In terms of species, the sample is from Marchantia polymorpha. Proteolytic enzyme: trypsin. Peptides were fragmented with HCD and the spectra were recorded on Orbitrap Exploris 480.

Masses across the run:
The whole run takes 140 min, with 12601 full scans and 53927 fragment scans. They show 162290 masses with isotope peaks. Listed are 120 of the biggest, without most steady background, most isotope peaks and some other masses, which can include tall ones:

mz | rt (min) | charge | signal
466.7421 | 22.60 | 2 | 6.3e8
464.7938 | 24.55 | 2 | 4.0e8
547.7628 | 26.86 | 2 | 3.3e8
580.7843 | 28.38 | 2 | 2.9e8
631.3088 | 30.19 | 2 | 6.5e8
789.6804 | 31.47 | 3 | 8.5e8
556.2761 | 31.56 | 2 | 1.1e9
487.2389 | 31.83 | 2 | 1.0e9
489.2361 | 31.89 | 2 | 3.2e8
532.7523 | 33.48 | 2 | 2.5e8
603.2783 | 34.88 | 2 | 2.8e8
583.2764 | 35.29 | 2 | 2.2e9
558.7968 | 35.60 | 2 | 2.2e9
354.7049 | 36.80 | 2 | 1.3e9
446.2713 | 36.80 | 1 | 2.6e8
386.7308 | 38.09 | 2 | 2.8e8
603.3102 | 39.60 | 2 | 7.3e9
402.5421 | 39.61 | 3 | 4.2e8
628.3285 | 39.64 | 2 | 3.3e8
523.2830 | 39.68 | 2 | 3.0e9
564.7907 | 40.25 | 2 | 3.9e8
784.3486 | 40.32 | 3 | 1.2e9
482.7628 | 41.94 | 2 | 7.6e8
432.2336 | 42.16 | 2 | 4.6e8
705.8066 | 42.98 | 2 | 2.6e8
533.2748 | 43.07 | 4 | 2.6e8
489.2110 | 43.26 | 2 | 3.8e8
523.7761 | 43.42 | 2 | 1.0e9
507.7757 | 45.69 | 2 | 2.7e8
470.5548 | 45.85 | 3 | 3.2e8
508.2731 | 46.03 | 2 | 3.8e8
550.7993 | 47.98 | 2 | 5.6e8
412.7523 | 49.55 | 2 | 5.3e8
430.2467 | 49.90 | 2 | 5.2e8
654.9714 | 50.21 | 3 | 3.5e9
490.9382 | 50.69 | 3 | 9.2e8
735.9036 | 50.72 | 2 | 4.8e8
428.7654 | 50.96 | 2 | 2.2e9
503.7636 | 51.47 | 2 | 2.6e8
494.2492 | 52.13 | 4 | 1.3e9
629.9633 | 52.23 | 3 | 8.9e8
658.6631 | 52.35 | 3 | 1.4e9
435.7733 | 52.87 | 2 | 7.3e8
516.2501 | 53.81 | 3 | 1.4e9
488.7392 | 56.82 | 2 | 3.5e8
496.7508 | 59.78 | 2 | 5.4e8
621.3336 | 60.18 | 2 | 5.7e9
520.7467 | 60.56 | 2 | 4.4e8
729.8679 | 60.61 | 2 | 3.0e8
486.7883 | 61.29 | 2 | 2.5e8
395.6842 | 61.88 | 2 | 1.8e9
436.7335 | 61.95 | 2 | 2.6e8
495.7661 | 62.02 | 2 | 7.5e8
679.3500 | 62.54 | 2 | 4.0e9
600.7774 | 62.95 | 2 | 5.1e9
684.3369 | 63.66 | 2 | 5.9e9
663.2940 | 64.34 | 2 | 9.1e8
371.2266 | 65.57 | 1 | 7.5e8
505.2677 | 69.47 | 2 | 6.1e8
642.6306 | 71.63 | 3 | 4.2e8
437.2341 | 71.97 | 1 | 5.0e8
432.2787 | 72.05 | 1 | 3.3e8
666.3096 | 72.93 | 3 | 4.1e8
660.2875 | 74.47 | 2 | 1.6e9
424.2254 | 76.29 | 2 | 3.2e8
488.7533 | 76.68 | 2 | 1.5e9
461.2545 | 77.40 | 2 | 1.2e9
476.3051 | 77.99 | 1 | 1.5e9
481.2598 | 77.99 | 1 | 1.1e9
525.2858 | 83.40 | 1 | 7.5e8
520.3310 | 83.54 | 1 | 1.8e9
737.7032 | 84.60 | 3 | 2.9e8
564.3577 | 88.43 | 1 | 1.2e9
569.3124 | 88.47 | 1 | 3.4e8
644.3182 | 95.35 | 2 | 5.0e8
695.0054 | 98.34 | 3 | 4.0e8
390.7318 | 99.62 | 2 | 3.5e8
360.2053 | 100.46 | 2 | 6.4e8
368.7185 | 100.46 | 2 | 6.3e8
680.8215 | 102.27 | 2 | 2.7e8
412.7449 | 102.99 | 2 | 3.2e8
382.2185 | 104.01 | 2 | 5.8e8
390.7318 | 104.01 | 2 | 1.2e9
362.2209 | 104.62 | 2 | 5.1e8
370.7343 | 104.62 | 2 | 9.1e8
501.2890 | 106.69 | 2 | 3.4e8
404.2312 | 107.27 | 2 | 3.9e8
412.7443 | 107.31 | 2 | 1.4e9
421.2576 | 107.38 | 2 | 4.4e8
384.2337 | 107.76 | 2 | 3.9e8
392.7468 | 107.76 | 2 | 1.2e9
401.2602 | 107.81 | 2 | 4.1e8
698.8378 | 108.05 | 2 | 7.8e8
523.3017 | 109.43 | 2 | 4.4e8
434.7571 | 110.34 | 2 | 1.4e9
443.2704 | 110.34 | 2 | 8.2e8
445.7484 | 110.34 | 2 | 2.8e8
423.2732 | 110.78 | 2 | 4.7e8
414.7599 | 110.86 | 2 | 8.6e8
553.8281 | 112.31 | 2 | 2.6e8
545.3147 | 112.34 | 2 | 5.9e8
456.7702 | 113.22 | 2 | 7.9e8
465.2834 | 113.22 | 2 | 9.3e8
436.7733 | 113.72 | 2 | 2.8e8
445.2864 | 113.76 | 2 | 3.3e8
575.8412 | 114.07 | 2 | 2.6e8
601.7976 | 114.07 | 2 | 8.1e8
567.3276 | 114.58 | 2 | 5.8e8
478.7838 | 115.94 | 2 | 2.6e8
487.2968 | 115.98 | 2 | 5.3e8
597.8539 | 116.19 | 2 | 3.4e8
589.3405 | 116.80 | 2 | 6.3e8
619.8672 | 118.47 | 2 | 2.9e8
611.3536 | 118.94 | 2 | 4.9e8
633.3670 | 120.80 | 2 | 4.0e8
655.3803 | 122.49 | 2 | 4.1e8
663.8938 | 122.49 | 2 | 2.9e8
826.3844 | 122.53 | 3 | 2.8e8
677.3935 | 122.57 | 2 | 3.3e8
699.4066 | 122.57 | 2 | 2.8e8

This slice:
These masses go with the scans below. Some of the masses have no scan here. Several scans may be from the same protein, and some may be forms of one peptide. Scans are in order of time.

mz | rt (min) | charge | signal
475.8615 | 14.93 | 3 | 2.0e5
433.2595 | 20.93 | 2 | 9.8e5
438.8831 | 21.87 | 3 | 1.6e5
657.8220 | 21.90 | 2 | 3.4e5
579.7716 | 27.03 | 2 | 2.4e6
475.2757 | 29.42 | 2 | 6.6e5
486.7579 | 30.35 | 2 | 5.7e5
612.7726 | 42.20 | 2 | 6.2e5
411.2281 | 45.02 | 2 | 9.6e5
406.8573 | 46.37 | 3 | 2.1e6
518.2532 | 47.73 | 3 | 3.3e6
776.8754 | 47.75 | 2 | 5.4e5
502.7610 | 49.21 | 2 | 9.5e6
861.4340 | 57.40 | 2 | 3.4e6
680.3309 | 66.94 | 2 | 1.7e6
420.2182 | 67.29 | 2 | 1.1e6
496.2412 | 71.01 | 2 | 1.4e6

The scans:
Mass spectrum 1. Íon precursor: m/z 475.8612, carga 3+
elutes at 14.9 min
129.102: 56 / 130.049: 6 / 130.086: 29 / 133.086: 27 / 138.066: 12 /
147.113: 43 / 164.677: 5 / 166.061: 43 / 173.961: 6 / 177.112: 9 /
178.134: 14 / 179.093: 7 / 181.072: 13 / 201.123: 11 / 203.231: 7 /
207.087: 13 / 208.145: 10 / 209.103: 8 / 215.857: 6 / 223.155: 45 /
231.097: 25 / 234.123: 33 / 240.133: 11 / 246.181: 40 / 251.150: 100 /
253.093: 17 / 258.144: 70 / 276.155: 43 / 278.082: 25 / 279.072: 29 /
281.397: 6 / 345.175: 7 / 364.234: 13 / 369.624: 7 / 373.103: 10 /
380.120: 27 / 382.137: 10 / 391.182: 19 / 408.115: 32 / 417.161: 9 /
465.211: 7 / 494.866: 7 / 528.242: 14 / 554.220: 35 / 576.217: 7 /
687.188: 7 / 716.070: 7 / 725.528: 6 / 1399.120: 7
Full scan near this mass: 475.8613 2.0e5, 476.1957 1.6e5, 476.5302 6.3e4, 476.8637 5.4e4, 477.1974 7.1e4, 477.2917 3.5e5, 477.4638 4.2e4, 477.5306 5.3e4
Annotation: none made
First choice: not identified

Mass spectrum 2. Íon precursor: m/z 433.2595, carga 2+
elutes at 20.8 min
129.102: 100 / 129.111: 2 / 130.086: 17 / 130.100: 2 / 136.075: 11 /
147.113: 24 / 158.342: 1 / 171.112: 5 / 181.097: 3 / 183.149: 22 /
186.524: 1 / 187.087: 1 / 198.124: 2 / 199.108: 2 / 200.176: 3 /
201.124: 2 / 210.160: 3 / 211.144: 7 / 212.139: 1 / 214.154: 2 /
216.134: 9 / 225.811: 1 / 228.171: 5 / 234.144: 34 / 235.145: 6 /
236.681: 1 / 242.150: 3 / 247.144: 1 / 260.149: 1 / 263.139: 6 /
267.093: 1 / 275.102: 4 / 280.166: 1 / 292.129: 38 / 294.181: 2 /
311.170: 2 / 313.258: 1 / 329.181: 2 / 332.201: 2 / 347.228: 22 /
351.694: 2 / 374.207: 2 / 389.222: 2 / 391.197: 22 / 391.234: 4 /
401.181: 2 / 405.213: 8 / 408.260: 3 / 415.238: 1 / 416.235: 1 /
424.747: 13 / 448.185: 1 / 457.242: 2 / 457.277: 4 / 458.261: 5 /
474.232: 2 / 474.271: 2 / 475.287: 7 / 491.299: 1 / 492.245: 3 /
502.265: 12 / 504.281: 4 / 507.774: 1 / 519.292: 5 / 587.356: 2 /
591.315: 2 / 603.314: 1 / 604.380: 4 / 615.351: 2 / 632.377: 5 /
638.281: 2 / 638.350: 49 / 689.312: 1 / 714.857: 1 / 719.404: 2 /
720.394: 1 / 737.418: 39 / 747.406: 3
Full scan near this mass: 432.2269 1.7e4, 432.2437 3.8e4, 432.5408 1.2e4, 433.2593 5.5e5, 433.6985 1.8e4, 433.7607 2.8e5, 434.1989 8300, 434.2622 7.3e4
Annotation: y1-H2O 129.102, y1-NH3 130.086, Imm-Y 136.075, y1 147.113, a2 200.176, IS internal 201.124, b2-H2O 210.160, b2-NH3 211.144, QI-CO internal 214.154, y2-H2O 216.134, b2 228.171, y2 234.144, VY-CO internal 235.145, QI internal 242.150, b4(2+) 260.149, VY internal 263.139, YQ internal 292.129, QIS-H2O internal 311.170, QIS internal 329.181, y3 347.228, b6-NH3(2+) 351.694, b3-NH3 374.207, VYQ internal 391.197, b3 391.234, YQI internal 405.213, precursor-NH3(2+) 424.747, y4-H2O 457.277, y4-NH3 458.261, y4 475.287, a4 491.299, YQIS internal 492.245, b4-NH3 502.265, VYQI internal 504.281, b4 519.292, a5 604.380, b5-NH3 615.351, b5 632.377, y5 638.350, b6 719.404, y6-NH3 720.394, y6 737.418
First choice: KVYQISK
Probability: 99%
Alternatives: -

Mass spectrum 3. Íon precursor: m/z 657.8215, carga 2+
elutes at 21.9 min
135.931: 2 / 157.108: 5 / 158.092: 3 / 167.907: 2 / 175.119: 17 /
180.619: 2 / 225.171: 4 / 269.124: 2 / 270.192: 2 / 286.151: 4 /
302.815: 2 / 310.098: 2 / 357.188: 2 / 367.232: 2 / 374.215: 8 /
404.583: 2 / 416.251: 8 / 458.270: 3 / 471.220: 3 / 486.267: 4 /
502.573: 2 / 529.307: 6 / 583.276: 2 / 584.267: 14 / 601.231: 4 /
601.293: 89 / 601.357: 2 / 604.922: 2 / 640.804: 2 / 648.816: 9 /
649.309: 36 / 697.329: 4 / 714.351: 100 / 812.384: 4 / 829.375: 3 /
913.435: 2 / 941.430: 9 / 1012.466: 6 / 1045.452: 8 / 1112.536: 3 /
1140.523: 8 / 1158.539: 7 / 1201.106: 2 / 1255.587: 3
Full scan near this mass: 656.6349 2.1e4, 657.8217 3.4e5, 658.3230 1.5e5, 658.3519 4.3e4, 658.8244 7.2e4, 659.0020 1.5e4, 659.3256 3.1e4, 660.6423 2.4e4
Annotation: y1-H2O 157.108, y1-NH3 158.092, y1 175.119, b2 270.192, y2-NH3 286.151, y3-NH3 357.188, y3 374.215, a4 458.270, b8(2+) 471.220, b4 486.267, b5-NH3 584.267, b5 601.293, precursor-H2O(2+) 648.816, precursor-NH3(2+) 649.309, y6-NH3 697.329, y6 714.351, b7 812.384, y7 829.375, a8 913.435, b8 941.430, b9 1012.466, y9 1045.452, a10 1112.536, b10 1140.523, y10 1158.539
First choice: RLSEDPNEAQR
Probability: 99%
Alternatives: -

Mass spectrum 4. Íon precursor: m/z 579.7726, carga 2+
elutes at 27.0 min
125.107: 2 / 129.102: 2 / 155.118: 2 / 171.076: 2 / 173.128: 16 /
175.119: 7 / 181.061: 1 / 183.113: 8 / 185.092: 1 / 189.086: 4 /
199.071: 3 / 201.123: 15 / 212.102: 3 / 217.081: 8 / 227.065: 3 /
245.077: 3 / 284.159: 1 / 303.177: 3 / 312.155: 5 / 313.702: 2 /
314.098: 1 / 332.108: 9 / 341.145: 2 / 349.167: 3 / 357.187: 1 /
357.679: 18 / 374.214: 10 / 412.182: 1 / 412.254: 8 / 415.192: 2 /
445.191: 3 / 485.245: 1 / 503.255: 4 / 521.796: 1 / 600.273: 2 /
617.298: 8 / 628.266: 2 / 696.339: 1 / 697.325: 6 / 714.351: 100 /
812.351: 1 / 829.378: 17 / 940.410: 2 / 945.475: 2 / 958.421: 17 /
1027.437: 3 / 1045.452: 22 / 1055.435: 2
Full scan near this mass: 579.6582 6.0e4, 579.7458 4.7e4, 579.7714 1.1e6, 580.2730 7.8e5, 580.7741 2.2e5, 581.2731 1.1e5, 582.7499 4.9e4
Compared with scan 3, this peptide measures about 156.10 Da lighter. Recurring here: scan 3's y1, y3, y6, y7 and y9. Shifted by that mass: scan 3's b5 to 445.191 (b4 here).
Annotation: a2 173.128, y1 175.119, b2-H2O 183.113, SE-CO internal 189.086, SE-H2O internal 199.071, b2 201.123, PN internal 212.102, SE internal 217.081, ED-H2O internal 227.065, ED internal 245.077, y2 303.177, b3-H2O 312.155, SED-H2O internal 314.098, SED internal 332.108, PNE internal 341.145, y6-NH3(2+) 349.167, y3-NH3 357.187, y6(2+) 357.679, y3 374.214, PNEA internal 412.182, y7(2+) 415.192, b4 445.191, y4-H2O 485.245, y4 503.255, y5-NH3 600.273, y5 617.298, y6-H2O 696.339, y6-NH3 697.325, y6 714.351, y7-NH3 812.351, y7 829.378, y8-H2O 940.410, y8 958.421, y9-H2O 1027.437, y9 1045.452
First choice: LSEDPNEAQR
Probability: 99%
Alternatives: -

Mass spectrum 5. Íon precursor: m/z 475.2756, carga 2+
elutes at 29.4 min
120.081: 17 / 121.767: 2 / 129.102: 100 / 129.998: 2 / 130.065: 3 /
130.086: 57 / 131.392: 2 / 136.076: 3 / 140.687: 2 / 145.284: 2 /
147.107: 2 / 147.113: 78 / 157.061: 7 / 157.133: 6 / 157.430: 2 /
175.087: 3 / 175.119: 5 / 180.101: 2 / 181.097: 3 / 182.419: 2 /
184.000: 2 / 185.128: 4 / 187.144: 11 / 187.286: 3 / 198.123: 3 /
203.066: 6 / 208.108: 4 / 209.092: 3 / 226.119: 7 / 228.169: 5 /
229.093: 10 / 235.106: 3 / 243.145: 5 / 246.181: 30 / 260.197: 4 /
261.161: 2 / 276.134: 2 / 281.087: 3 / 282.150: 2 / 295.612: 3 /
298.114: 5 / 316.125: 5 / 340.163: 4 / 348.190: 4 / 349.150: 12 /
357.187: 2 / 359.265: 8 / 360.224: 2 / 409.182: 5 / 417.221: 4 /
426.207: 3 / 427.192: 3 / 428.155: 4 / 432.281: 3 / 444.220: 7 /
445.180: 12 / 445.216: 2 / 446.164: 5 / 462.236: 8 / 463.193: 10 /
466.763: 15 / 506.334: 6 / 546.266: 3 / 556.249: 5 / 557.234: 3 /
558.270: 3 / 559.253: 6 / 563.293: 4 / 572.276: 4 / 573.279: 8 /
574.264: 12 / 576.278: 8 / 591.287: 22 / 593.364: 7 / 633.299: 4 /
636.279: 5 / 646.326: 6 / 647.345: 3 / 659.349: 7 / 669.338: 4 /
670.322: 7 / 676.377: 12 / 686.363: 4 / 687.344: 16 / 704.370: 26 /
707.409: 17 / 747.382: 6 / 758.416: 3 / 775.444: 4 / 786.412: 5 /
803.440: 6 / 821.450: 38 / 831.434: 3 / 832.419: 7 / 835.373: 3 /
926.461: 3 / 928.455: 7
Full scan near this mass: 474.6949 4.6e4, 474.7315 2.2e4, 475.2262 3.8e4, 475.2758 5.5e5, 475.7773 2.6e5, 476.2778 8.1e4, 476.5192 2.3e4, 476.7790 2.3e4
Annotation: Imm-F 120.081, y1-H2O 129.102, y1-NH3 130.086, y1 147.113, b2-NH3 226.119, y2-H2O 228.169, NN internal 229.093, SF internal 235.106, b2 243.145, y2 246.181, FL internal 261.161, NNS-H2O internal 298.114, NNS internal 316.125, b3-NH3 340.163, SFL internal 348.190, NSF internal 349.150, b3 357.187, y3 359.265, b4-H2O 426.207, b4-NH3 427.192, b4 444.220, NSFL internal 462.236, NNSF internal 463.193, precursor-NH3(2+) 466.763, y4 506.334, a5 563.293, b5-H2O 573.279, b5-NH3 574.264, b5 591.287, y5 593.364, a6 676.377, b6-H2O 686.363, b6-NH3 687.344, b6 704.370, y6 707.409, a7 775.444, b7-NH3 786.412, b7 803.440, y7 821.450
First choice: KNNSFLVK
Probability: 99%
Alternatives: -

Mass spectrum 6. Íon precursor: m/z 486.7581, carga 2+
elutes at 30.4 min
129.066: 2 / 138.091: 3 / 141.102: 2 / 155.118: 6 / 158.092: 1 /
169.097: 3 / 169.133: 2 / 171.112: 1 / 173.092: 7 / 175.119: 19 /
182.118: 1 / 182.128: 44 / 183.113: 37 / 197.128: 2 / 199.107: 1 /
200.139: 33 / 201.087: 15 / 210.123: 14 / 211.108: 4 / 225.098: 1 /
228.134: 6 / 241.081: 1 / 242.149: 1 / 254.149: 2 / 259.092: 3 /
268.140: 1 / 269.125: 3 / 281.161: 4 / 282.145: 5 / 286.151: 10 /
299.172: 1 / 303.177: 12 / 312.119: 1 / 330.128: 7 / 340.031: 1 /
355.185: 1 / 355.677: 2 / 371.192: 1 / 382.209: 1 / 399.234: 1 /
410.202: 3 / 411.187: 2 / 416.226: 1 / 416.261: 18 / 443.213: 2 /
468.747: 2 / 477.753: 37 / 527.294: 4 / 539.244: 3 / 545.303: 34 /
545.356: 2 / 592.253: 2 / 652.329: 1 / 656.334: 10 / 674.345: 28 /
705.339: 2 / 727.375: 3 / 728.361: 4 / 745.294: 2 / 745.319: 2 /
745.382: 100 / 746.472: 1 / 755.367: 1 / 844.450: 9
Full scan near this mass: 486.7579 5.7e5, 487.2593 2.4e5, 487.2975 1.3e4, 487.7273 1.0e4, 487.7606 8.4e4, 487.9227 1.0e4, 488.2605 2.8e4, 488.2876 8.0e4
Annotation: y1-NH3 158.092, VA internal 171.112, AE-CO internal 173.092, y1 175.119, a2 200.139, AE internal 201.087, b2-H2O 210.123, b2-NH3 211.108, b2 228.134, EE-H2O internal 241.081, IQ internal 242.149, EE internal 259.092, b3-H2O 281.161, b3-NH3 282.145, y2-NH3 286.151, b3 299.172, y2 303.177, AEE-H2O internal 312.119, AEE internal 330.128, EIQ internal 371.192, y3-NH3 399.234, b4-H2O 410.202, b4-NH3 411.187, y3 416.261, AEEI internal 443.213, precursor-H2O(2+) 477.753, y4-H2O 527.294, b5-H2O 539.244, y4 545.303, b6-H2O 652.329, y5-H2O 656.334, y5 674.345, y6-H2O 727.375, y6-NH3 728.361, y6 745.382, y7 844.450
First choice: QVAEEIQR
Probability: 99%
Alternatives: -

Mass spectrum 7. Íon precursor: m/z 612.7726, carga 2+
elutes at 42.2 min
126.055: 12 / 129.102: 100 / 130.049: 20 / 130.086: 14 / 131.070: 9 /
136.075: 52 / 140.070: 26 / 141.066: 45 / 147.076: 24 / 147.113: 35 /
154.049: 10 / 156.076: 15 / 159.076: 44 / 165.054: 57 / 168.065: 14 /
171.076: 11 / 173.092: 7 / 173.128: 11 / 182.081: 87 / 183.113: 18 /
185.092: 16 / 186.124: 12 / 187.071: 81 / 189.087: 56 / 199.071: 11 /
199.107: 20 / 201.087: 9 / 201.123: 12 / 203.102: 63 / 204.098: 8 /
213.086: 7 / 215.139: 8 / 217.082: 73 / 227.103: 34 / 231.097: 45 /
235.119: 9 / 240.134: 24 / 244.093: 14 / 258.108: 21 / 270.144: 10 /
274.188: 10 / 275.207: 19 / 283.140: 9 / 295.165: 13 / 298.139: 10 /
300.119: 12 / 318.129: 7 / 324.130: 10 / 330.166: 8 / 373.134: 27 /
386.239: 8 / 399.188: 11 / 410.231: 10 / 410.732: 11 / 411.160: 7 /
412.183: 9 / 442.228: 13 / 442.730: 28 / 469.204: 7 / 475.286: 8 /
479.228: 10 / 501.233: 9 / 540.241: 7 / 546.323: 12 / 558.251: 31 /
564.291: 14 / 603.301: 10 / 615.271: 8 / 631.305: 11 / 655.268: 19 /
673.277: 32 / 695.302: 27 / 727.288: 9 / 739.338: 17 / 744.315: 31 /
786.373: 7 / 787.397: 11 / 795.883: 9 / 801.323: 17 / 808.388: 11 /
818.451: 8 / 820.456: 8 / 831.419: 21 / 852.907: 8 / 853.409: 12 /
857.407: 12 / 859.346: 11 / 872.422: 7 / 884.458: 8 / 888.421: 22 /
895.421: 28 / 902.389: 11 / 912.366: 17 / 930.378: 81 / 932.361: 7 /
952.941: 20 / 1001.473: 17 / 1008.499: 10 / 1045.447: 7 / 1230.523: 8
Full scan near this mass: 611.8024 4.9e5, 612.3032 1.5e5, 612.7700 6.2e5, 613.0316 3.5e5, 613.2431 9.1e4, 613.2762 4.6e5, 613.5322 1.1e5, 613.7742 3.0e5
Annotation: Imm-Y 136.075, a2 159.076, y1 182.081, b2 187.071, ADG internal 244.093, b3 258.108, y2 295.165, b4 373.134, KDQE internal 501.233, b6-H2O 540.241, b6 558.251, b7-H2O 655.268, b7 673.277, a9 902.389, b9-H2O 912.366, b9 930.378
First choice: ADADGKDQEIY
Probability: 99%
Alternatives: -

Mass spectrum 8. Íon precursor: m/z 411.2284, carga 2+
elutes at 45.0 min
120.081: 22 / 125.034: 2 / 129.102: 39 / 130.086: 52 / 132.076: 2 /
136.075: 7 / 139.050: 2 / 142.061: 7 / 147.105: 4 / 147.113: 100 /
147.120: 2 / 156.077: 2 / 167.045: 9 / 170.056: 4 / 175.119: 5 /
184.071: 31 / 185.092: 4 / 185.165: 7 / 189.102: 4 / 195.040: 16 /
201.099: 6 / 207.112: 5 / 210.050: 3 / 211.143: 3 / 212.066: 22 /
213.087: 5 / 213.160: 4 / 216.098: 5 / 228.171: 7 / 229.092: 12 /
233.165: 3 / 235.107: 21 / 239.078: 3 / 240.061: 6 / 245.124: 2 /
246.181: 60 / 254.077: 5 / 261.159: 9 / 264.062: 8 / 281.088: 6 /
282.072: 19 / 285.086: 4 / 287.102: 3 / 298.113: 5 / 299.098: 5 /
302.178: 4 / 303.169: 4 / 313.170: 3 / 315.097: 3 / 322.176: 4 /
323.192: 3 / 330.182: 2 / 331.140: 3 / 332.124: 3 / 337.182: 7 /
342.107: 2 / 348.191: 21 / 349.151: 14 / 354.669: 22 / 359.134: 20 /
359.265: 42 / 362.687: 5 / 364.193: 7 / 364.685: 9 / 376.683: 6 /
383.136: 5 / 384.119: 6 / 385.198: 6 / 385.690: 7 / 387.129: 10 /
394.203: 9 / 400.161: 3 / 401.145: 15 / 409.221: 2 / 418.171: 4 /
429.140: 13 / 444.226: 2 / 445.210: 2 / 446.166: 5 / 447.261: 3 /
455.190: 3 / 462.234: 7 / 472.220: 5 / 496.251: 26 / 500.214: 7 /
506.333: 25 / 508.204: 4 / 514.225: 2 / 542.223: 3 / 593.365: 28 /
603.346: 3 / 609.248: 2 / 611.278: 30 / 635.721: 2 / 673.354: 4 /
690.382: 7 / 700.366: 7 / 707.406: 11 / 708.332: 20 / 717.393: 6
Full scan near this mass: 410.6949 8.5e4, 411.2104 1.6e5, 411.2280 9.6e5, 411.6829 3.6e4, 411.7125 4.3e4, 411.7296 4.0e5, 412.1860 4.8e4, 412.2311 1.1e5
Relative to scan 5, the neutral mass is about 128.09 Da lighter. The peaks in common include scan 5's y1, y2, y3, y4, y5 and y6. Shifted by that mass: scan 5's b3 to 229.092 (b2 here).
Annotation: Imm-F 120.081, y1-H2O 129.102, y1-NH3 130.086, y1 147.113, a2 201.099, b2-NH3 212.066, y2-H2O 228.171, b2 229.092, y2 246.181, b3-H2O 298.113, b3-NH3 299.098, SFL-H2O internal 330.182, NSF-H2O internal 331.140, SFL internal 348.191, NSF internal 349.151, y3 359.265, b4-NH3 446.166, SFLV internal 447.261, NSFL internal 462.234, y4 506.333, y5 593.365, y6-NH3 690.382, y6 707.406
First choice: NNSFLVK
Probability: 99%
Alternatives: -

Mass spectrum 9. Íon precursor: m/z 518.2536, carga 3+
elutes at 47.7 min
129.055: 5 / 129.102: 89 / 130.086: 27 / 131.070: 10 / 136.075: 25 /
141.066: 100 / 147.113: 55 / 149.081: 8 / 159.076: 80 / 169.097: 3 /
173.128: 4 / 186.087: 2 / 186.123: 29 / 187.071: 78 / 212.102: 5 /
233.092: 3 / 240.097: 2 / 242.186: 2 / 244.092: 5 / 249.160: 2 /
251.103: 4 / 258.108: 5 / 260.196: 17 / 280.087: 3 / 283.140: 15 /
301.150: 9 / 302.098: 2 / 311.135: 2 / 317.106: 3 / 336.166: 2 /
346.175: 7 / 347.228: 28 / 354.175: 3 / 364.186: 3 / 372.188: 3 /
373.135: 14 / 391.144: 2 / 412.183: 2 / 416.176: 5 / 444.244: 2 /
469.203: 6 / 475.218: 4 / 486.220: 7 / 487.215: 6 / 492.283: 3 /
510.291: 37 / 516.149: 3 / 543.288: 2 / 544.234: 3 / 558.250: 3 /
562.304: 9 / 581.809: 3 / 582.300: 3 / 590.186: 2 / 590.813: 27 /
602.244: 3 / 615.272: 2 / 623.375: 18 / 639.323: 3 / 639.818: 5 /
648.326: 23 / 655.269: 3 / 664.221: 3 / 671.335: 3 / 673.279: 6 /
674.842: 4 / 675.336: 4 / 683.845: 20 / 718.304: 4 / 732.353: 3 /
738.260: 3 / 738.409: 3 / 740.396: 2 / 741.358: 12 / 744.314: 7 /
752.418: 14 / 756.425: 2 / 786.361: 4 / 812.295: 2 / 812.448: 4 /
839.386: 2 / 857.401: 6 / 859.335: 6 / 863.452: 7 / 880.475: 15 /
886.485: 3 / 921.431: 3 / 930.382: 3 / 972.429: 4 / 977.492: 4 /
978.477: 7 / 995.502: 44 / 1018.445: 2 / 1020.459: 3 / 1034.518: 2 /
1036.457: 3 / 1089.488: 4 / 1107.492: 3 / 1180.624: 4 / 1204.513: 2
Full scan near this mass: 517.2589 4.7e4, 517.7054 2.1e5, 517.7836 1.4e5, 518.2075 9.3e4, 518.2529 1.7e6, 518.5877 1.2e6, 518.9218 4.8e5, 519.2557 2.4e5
Against scan 7, the neutral mass is about 328.21 Da heavier. Shared peaks include scan 7's b2, b3, b4, b6, b7 and b9. Shifted by that mass: scan 7's y1 to 510.291 (y4 here), y2 to 623.375 (y5 here).
Annotation: y1-H2O 129.102, y1-NH3 130.086, Imm-Y 136.075, y1 147.113, a2 159.076, GK internal 186.123, b2 187.071, YS-H2O internal 233.092, b3-H2O 240.097, y2-H2O 242.186, DQ internal 244.092, YS internal 251.103, b3 258.108, y2 260.196, DGK internal 301.150, DAD internal 302.098, IYS-H2O internal 346.175, y3 347.228, IYS internal 364.186, KDQ internal 372.188, b4 373.135, DGKD internal 416.176, DQEI internal 486.220, y4-H2O 492.283, y4 510.291, b6 558.250, y9(2+) 562.304, y10-H2O(2+) 581.809, y10-NH3(2+) 582.300, y10(2+) 590.813, y5 623.375, y11-H2O(2+) 639.323, y11-NH3(2+) 639.818, y11(2+) 648.326, b7-H2O 655.269, b7 673.279, y12-H2O(2+) 674.842, y12-NH3(2+) 675.336, y12(2+) 683.845, y13-H2O(2+) 732.353, y13(2+) 741.358, y6 752.418, y7-NH3 863.452, y7 880.475, b9 930.382, y8-H2O 977.492, y8-NH3 978.477, y8 995.502, y10 1180.624
First choice: ADADGKDQEIYSIK
Probability: 99%
Alternatives: -

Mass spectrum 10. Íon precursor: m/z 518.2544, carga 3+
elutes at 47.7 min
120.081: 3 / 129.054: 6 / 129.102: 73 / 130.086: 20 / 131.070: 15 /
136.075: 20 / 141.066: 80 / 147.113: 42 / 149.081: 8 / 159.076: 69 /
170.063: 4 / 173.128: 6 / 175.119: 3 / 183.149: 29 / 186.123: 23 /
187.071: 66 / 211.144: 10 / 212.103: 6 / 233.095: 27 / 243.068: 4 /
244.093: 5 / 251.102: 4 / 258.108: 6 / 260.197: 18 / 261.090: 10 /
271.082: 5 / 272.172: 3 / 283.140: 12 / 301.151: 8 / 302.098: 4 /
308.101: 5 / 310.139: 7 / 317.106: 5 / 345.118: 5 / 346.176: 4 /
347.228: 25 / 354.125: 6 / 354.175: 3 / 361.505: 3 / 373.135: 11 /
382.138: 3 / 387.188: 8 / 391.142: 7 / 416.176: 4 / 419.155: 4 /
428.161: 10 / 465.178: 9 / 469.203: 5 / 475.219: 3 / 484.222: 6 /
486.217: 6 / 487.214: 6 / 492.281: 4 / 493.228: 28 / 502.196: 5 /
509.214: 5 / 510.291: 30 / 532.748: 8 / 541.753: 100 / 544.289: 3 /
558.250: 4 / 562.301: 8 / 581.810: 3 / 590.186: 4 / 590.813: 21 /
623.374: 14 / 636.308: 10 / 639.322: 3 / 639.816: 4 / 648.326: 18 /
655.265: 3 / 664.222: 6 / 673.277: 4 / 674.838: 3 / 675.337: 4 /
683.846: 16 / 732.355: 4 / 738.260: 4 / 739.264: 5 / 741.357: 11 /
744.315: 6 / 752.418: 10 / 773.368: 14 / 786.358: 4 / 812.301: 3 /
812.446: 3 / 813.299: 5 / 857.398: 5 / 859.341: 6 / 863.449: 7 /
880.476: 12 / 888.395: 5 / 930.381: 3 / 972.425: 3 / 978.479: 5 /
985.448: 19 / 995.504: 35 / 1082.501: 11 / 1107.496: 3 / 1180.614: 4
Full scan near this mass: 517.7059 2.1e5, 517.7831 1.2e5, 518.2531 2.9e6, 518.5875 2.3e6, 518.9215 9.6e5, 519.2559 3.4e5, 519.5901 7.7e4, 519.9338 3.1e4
Same precursor as scan 9 and at about the same time. Shared peaks include that scan's y7, y8, y9(2+), y10, y10(2+), y11(2+), y12(2+) and y13(2+).
Annotation: y1-H2O 129.102, y1-NH3 130.086, Imm-Y 136.075, y1 147.113, a2 159.076, GK internal 186.123, b2 187.071, DQ internal 244.093, YS internal 251.102, b3 258.108, y2 260.197, DGK internal 301.151, DAD internal 302.098, y3 347.228, b4 373.135, DGKD internal 416.176, DQEI internal 486.217, y4-H2O 492.281, EIYS internal 493.228, y4 510.291, b6 558.250, y9(2+) 562.301, y10-H2O(2+) 581.810, y10(2+) 590.813, y5 623.374, y11-H2O(2+) 639.322, y11-NH3(2+) 639.816, y11(2+) 648.326, b7-H2O 655.265, b7 673.277, y12-H2O(2+) 674.838, y12-NH3(2+) 675.337, y12(2+) 683.846, y13-H2O(2+) 732.355, y13(2+) 741.357, y6 752.418, y7-NH3 863.449, y7 880.476, b9 930.381, y8-NH3 978.479, y8 995.504, y10 1180.614
First choice: ADADGKDQEIYSIK
Probability: 99%
Alternatives: -

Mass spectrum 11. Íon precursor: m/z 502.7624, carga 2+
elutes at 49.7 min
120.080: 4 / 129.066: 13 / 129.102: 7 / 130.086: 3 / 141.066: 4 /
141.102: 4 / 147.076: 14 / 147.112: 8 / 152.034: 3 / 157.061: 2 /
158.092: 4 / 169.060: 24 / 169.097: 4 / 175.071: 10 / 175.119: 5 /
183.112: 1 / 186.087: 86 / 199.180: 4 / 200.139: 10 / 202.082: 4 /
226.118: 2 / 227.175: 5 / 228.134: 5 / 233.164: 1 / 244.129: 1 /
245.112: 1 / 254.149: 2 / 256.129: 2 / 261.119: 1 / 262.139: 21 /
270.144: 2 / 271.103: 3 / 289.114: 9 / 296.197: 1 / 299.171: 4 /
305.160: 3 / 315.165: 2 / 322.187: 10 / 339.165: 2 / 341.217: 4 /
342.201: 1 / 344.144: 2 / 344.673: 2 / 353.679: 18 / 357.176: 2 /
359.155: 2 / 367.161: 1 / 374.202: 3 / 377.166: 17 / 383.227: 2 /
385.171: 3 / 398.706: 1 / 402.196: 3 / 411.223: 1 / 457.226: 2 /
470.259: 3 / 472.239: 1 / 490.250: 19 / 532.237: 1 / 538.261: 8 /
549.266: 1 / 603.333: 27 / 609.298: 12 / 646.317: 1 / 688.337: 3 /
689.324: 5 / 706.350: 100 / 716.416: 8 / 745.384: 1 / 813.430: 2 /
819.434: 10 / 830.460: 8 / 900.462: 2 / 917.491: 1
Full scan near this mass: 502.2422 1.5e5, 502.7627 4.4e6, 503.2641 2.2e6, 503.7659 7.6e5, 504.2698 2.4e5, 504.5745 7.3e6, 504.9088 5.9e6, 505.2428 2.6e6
Annotation: y1-H2O 129.102, y1-NH3 130.086, a2 147.076, y1 147.112, b2-H2O 157.061, b2 175.071, y2-H2O 244.129, y2-NH3 245.112, a3 261.119, y2 262.139, b3-H2O 271.103, b3 289.114, SNI internal 315.165, NIL internal 341.217, LID internal 342.201, IDD internal 344.144, y3-H2O 359.155, a4 374.202, y3 377.166, b4-NH3 385.171, b4 402.196, LIDD internal 457.226, y4-H2O 472.239, y4 490.250, y5 603.333, y6 716.416, y7-NH3 813.430, y7 830.460, y8-NH3 900.462, y8 917.491
First choice: SSNILIDDK
Probability: 90%
Alternatives: -

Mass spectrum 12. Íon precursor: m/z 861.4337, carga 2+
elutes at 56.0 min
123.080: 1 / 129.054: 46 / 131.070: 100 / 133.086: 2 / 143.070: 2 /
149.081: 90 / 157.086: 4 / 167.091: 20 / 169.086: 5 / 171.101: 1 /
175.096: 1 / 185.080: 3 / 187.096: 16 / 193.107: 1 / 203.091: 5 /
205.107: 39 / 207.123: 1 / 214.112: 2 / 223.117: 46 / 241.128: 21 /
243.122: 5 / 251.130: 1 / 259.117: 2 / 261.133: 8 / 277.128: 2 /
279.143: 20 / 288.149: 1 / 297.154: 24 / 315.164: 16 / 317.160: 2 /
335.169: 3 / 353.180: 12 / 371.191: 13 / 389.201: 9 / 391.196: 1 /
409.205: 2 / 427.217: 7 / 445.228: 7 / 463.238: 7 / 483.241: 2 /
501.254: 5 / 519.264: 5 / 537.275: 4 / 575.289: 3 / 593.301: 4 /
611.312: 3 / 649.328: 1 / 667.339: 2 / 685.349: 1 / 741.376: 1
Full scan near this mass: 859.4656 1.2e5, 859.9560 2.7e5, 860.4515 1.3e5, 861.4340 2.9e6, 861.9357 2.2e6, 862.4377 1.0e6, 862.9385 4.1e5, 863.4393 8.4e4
Annotation: none made
First choice: unidentified

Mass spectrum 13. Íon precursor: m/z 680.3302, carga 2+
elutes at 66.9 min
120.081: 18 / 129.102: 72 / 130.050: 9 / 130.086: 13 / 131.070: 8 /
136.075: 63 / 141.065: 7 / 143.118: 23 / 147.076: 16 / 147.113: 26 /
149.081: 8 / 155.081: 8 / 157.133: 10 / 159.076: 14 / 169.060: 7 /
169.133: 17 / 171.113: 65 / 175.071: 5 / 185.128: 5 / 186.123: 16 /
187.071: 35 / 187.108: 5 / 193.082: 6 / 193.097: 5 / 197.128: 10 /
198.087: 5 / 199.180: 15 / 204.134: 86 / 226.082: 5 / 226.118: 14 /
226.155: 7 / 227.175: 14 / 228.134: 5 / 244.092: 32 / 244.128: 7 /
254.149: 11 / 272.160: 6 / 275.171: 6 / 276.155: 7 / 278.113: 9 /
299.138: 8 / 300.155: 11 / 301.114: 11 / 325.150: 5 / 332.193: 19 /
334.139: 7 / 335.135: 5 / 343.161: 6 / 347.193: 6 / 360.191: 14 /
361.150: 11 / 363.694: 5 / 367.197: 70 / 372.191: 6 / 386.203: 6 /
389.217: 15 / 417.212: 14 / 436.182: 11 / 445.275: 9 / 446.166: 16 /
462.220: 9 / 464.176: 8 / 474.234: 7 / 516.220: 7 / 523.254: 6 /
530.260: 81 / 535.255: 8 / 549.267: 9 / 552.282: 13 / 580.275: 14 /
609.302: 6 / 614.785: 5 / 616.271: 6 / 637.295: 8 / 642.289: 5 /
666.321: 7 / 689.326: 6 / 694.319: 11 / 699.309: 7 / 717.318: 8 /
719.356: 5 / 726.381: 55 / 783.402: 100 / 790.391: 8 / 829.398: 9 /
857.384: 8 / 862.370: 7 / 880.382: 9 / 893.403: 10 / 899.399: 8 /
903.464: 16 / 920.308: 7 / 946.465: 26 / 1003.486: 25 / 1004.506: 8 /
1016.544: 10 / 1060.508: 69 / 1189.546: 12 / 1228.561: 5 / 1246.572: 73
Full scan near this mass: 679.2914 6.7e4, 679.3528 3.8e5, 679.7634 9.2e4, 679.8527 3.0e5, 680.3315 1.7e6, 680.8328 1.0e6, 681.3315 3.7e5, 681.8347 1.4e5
Annotation: y1-H2O 129.102, y1-NH3 130.086, Imm-Y 136.075, a2 143.118, y1 147.113, GP internal 155.081, GE-CO internal 159.076, GE-H2O internal 169.060, PV-CO internal 169.133, b2 171.113, y2-H2O 186.123, GE internal 187.071, y2-NH3 187.108, PV internal 197.128, y2 204.134, GEG-H2O internal 226.082, GEG internal 244.092, GPV internal 254.149, a3 272.160, GGY internal 278.113, b3 300.155, GEGG internal 301.114, GGYG internal 335.135, PVY internal 360.191, y6(2+) 363.694, y3 367.197, YGPV internal 417.212, PVYY internal 523.254, y4 530.260, PVYYG internal 580.275, y12-H2O(2+) 614.785, b7-H2O 616.271, y6 726.381, y7 783.402, y8 946.465, y9 1003.486, y10 1060.508, y11 1189.546, y12-H2O 1228.561, y12 1246.572
First choice: IGEGGYGPVYYGK
Probability: 99%
Alternatives: -

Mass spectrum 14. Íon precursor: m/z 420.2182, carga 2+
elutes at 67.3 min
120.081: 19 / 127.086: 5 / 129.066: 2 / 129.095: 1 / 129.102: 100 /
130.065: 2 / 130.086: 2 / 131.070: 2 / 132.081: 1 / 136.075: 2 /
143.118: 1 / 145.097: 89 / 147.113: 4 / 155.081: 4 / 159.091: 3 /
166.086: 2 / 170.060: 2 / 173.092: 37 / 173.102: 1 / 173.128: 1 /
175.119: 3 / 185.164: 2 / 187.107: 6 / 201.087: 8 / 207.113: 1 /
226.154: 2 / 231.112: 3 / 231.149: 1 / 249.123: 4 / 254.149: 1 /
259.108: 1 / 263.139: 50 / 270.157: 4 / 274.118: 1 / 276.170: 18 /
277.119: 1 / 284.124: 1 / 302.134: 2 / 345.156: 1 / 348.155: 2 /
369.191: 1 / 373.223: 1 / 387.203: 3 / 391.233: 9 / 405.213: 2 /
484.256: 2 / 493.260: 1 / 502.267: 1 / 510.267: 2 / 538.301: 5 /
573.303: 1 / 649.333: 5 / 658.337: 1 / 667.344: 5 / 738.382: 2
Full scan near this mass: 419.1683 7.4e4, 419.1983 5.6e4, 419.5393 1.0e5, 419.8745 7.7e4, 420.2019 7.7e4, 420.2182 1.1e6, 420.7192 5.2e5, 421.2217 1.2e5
Annotation: Imm-F 120.081, a2 145.097, b2-H2O 155.081, y1 166.086, b2 173.092, AE internal 201.087, KP internal 226.154, EF-CO internal 249.123, EF-H2O internal 259.108, y2 263.139, FK internal 276.170, EF internal 277.119, b3-H2O 284.124, b3 302.134, AEF internal 348.155, y3-H2O 373.223, EFK-H2O internal 387.203, y3 391.233, EFK internal 405.213, EFKP internal 502.267, y4 538.301, y5-H2O 649.333, y5 667.344, y6 738.382
First choice: TAEFKPF
Probability: 99%
Alternatives: -

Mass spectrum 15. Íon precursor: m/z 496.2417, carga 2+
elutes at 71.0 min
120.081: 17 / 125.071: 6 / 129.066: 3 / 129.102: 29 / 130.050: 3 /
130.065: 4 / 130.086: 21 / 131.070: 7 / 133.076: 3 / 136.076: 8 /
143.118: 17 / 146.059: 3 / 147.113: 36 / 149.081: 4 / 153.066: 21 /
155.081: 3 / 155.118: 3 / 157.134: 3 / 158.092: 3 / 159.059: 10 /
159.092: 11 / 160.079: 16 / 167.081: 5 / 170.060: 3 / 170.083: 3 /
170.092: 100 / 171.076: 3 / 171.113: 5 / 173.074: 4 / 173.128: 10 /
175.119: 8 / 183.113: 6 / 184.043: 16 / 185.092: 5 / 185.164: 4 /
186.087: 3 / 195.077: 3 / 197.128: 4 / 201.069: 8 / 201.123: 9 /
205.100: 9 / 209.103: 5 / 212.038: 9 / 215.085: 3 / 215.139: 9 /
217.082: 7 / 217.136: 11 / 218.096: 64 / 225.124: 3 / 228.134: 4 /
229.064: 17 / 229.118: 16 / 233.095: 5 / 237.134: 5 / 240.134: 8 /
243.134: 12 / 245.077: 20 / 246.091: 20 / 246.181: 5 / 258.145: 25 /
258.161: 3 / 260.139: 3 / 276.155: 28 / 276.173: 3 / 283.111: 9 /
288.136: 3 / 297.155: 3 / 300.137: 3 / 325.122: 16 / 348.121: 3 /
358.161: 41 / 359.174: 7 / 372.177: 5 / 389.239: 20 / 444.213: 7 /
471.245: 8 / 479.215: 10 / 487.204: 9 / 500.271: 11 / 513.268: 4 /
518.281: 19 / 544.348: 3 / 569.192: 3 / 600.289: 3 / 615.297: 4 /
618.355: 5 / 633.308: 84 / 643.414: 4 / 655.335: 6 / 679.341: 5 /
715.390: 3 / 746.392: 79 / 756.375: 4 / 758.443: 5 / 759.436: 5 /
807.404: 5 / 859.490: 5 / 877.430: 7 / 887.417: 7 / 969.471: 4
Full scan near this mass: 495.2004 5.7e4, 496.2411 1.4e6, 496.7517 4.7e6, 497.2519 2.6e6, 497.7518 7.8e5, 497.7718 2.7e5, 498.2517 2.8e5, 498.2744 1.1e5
Annotation: y1-H2O 129.102, y1-NH3 130.086, y1 147.113, a2 218.096, b2-NH3 229.064, b2 246.091, y2-H2O 258.145, y2 276.155, IDE internal 358.161, b3 359.174, ELE internal 372.177, y3 389.239, IDEL internal 471.245, DELE internal 487.204, y4-H2O 500.271, y4 518.281, y5-H2O 615.297, y5 633.308, y6 746.392, y7 877.430
First choice: NMIDELEK
Probability: 99%
Alternatives: -

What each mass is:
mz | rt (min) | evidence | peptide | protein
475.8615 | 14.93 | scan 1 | unknown | -
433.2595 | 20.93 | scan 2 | KVYQISK | 1,3-beta-glucan synthase (A0AAF6BAR3)
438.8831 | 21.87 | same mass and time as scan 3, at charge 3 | RLSEDPNEAQR | 1,3-beta-glucan synthase (A0AAF6BAR3)
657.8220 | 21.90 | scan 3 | RLSEDPNEAQR | 1,3-beta-glucan synthase (A0AAF6BAR3)
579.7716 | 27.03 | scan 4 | LSEDPNEAQR | 1,3-beta-glucan synthase (A0AAF6BAR3)
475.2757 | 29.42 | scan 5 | KNNSFLVK | Ribosomal eL28/Mak16 domain-containing protein (A0AAF6AUP7)
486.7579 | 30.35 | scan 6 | QVAEEIQR | 1,3-beta-glucan synthase (A0AAF6BAR3)
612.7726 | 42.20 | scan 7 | ADADGKDQEIY | 1,3-beta-glucan synthase (A0AAF6BAR3)
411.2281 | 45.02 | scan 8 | NNSFLVK | Ribosomal eL28/Mak16 domain-containing protein (A0AAF6AUP7)
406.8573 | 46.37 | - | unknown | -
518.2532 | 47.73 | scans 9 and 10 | ADADGKDQEIYSIK | 1,3-beta-glucan synthase (A0AAF6BAR3)
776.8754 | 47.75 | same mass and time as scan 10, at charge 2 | ADADGKDQEIYSIK | 1,3-beta-glucan synthase (A0AAF6BAR3)
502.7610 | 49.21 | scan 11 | SSNILIDDK | Protein kinase domain-containing protein (A0A176WEH8)
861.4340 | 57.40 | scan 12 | unknown | -
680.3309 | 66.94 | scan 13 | IGEGGYGPVYYGK | Protein kinase domain-containing protein (A0A176WEH8)
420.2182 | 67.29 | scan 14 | TAEFKPF | 1,3-beta-glucan synthase (A0AAF6BAR3)
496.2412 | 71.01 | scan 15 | NMIDELEK | 1,3-beta-glucan synthase (A0AAF6BAR3)

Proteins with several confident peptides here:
- Scans 2, 3, 4, 6, 7, 9, 10, 14 and 15: 8 peptides of 1,3-beta-glucan synthase (Mp_4g17120, A0AAF6BAR3). These scans cover residues 62-69, 141-148, 156-166, 173-179, 216-222 and 1283-1296 of its 1930 residues.
- Scans 5 and 8: 2 peptides of Ribosomal eL28/Mak16 domain-containing protein (Mp_1g26940, A0AAF6AUP7). These scans cover residues 16-23 of its 149 residues.
- Scans 11 and 13: 2 peptides of Protein kinase domain-containing protein (AXG93_2294s1280, A0A176WEH8). These scans cover residues 620-632 and 743-751 of its 919 residues.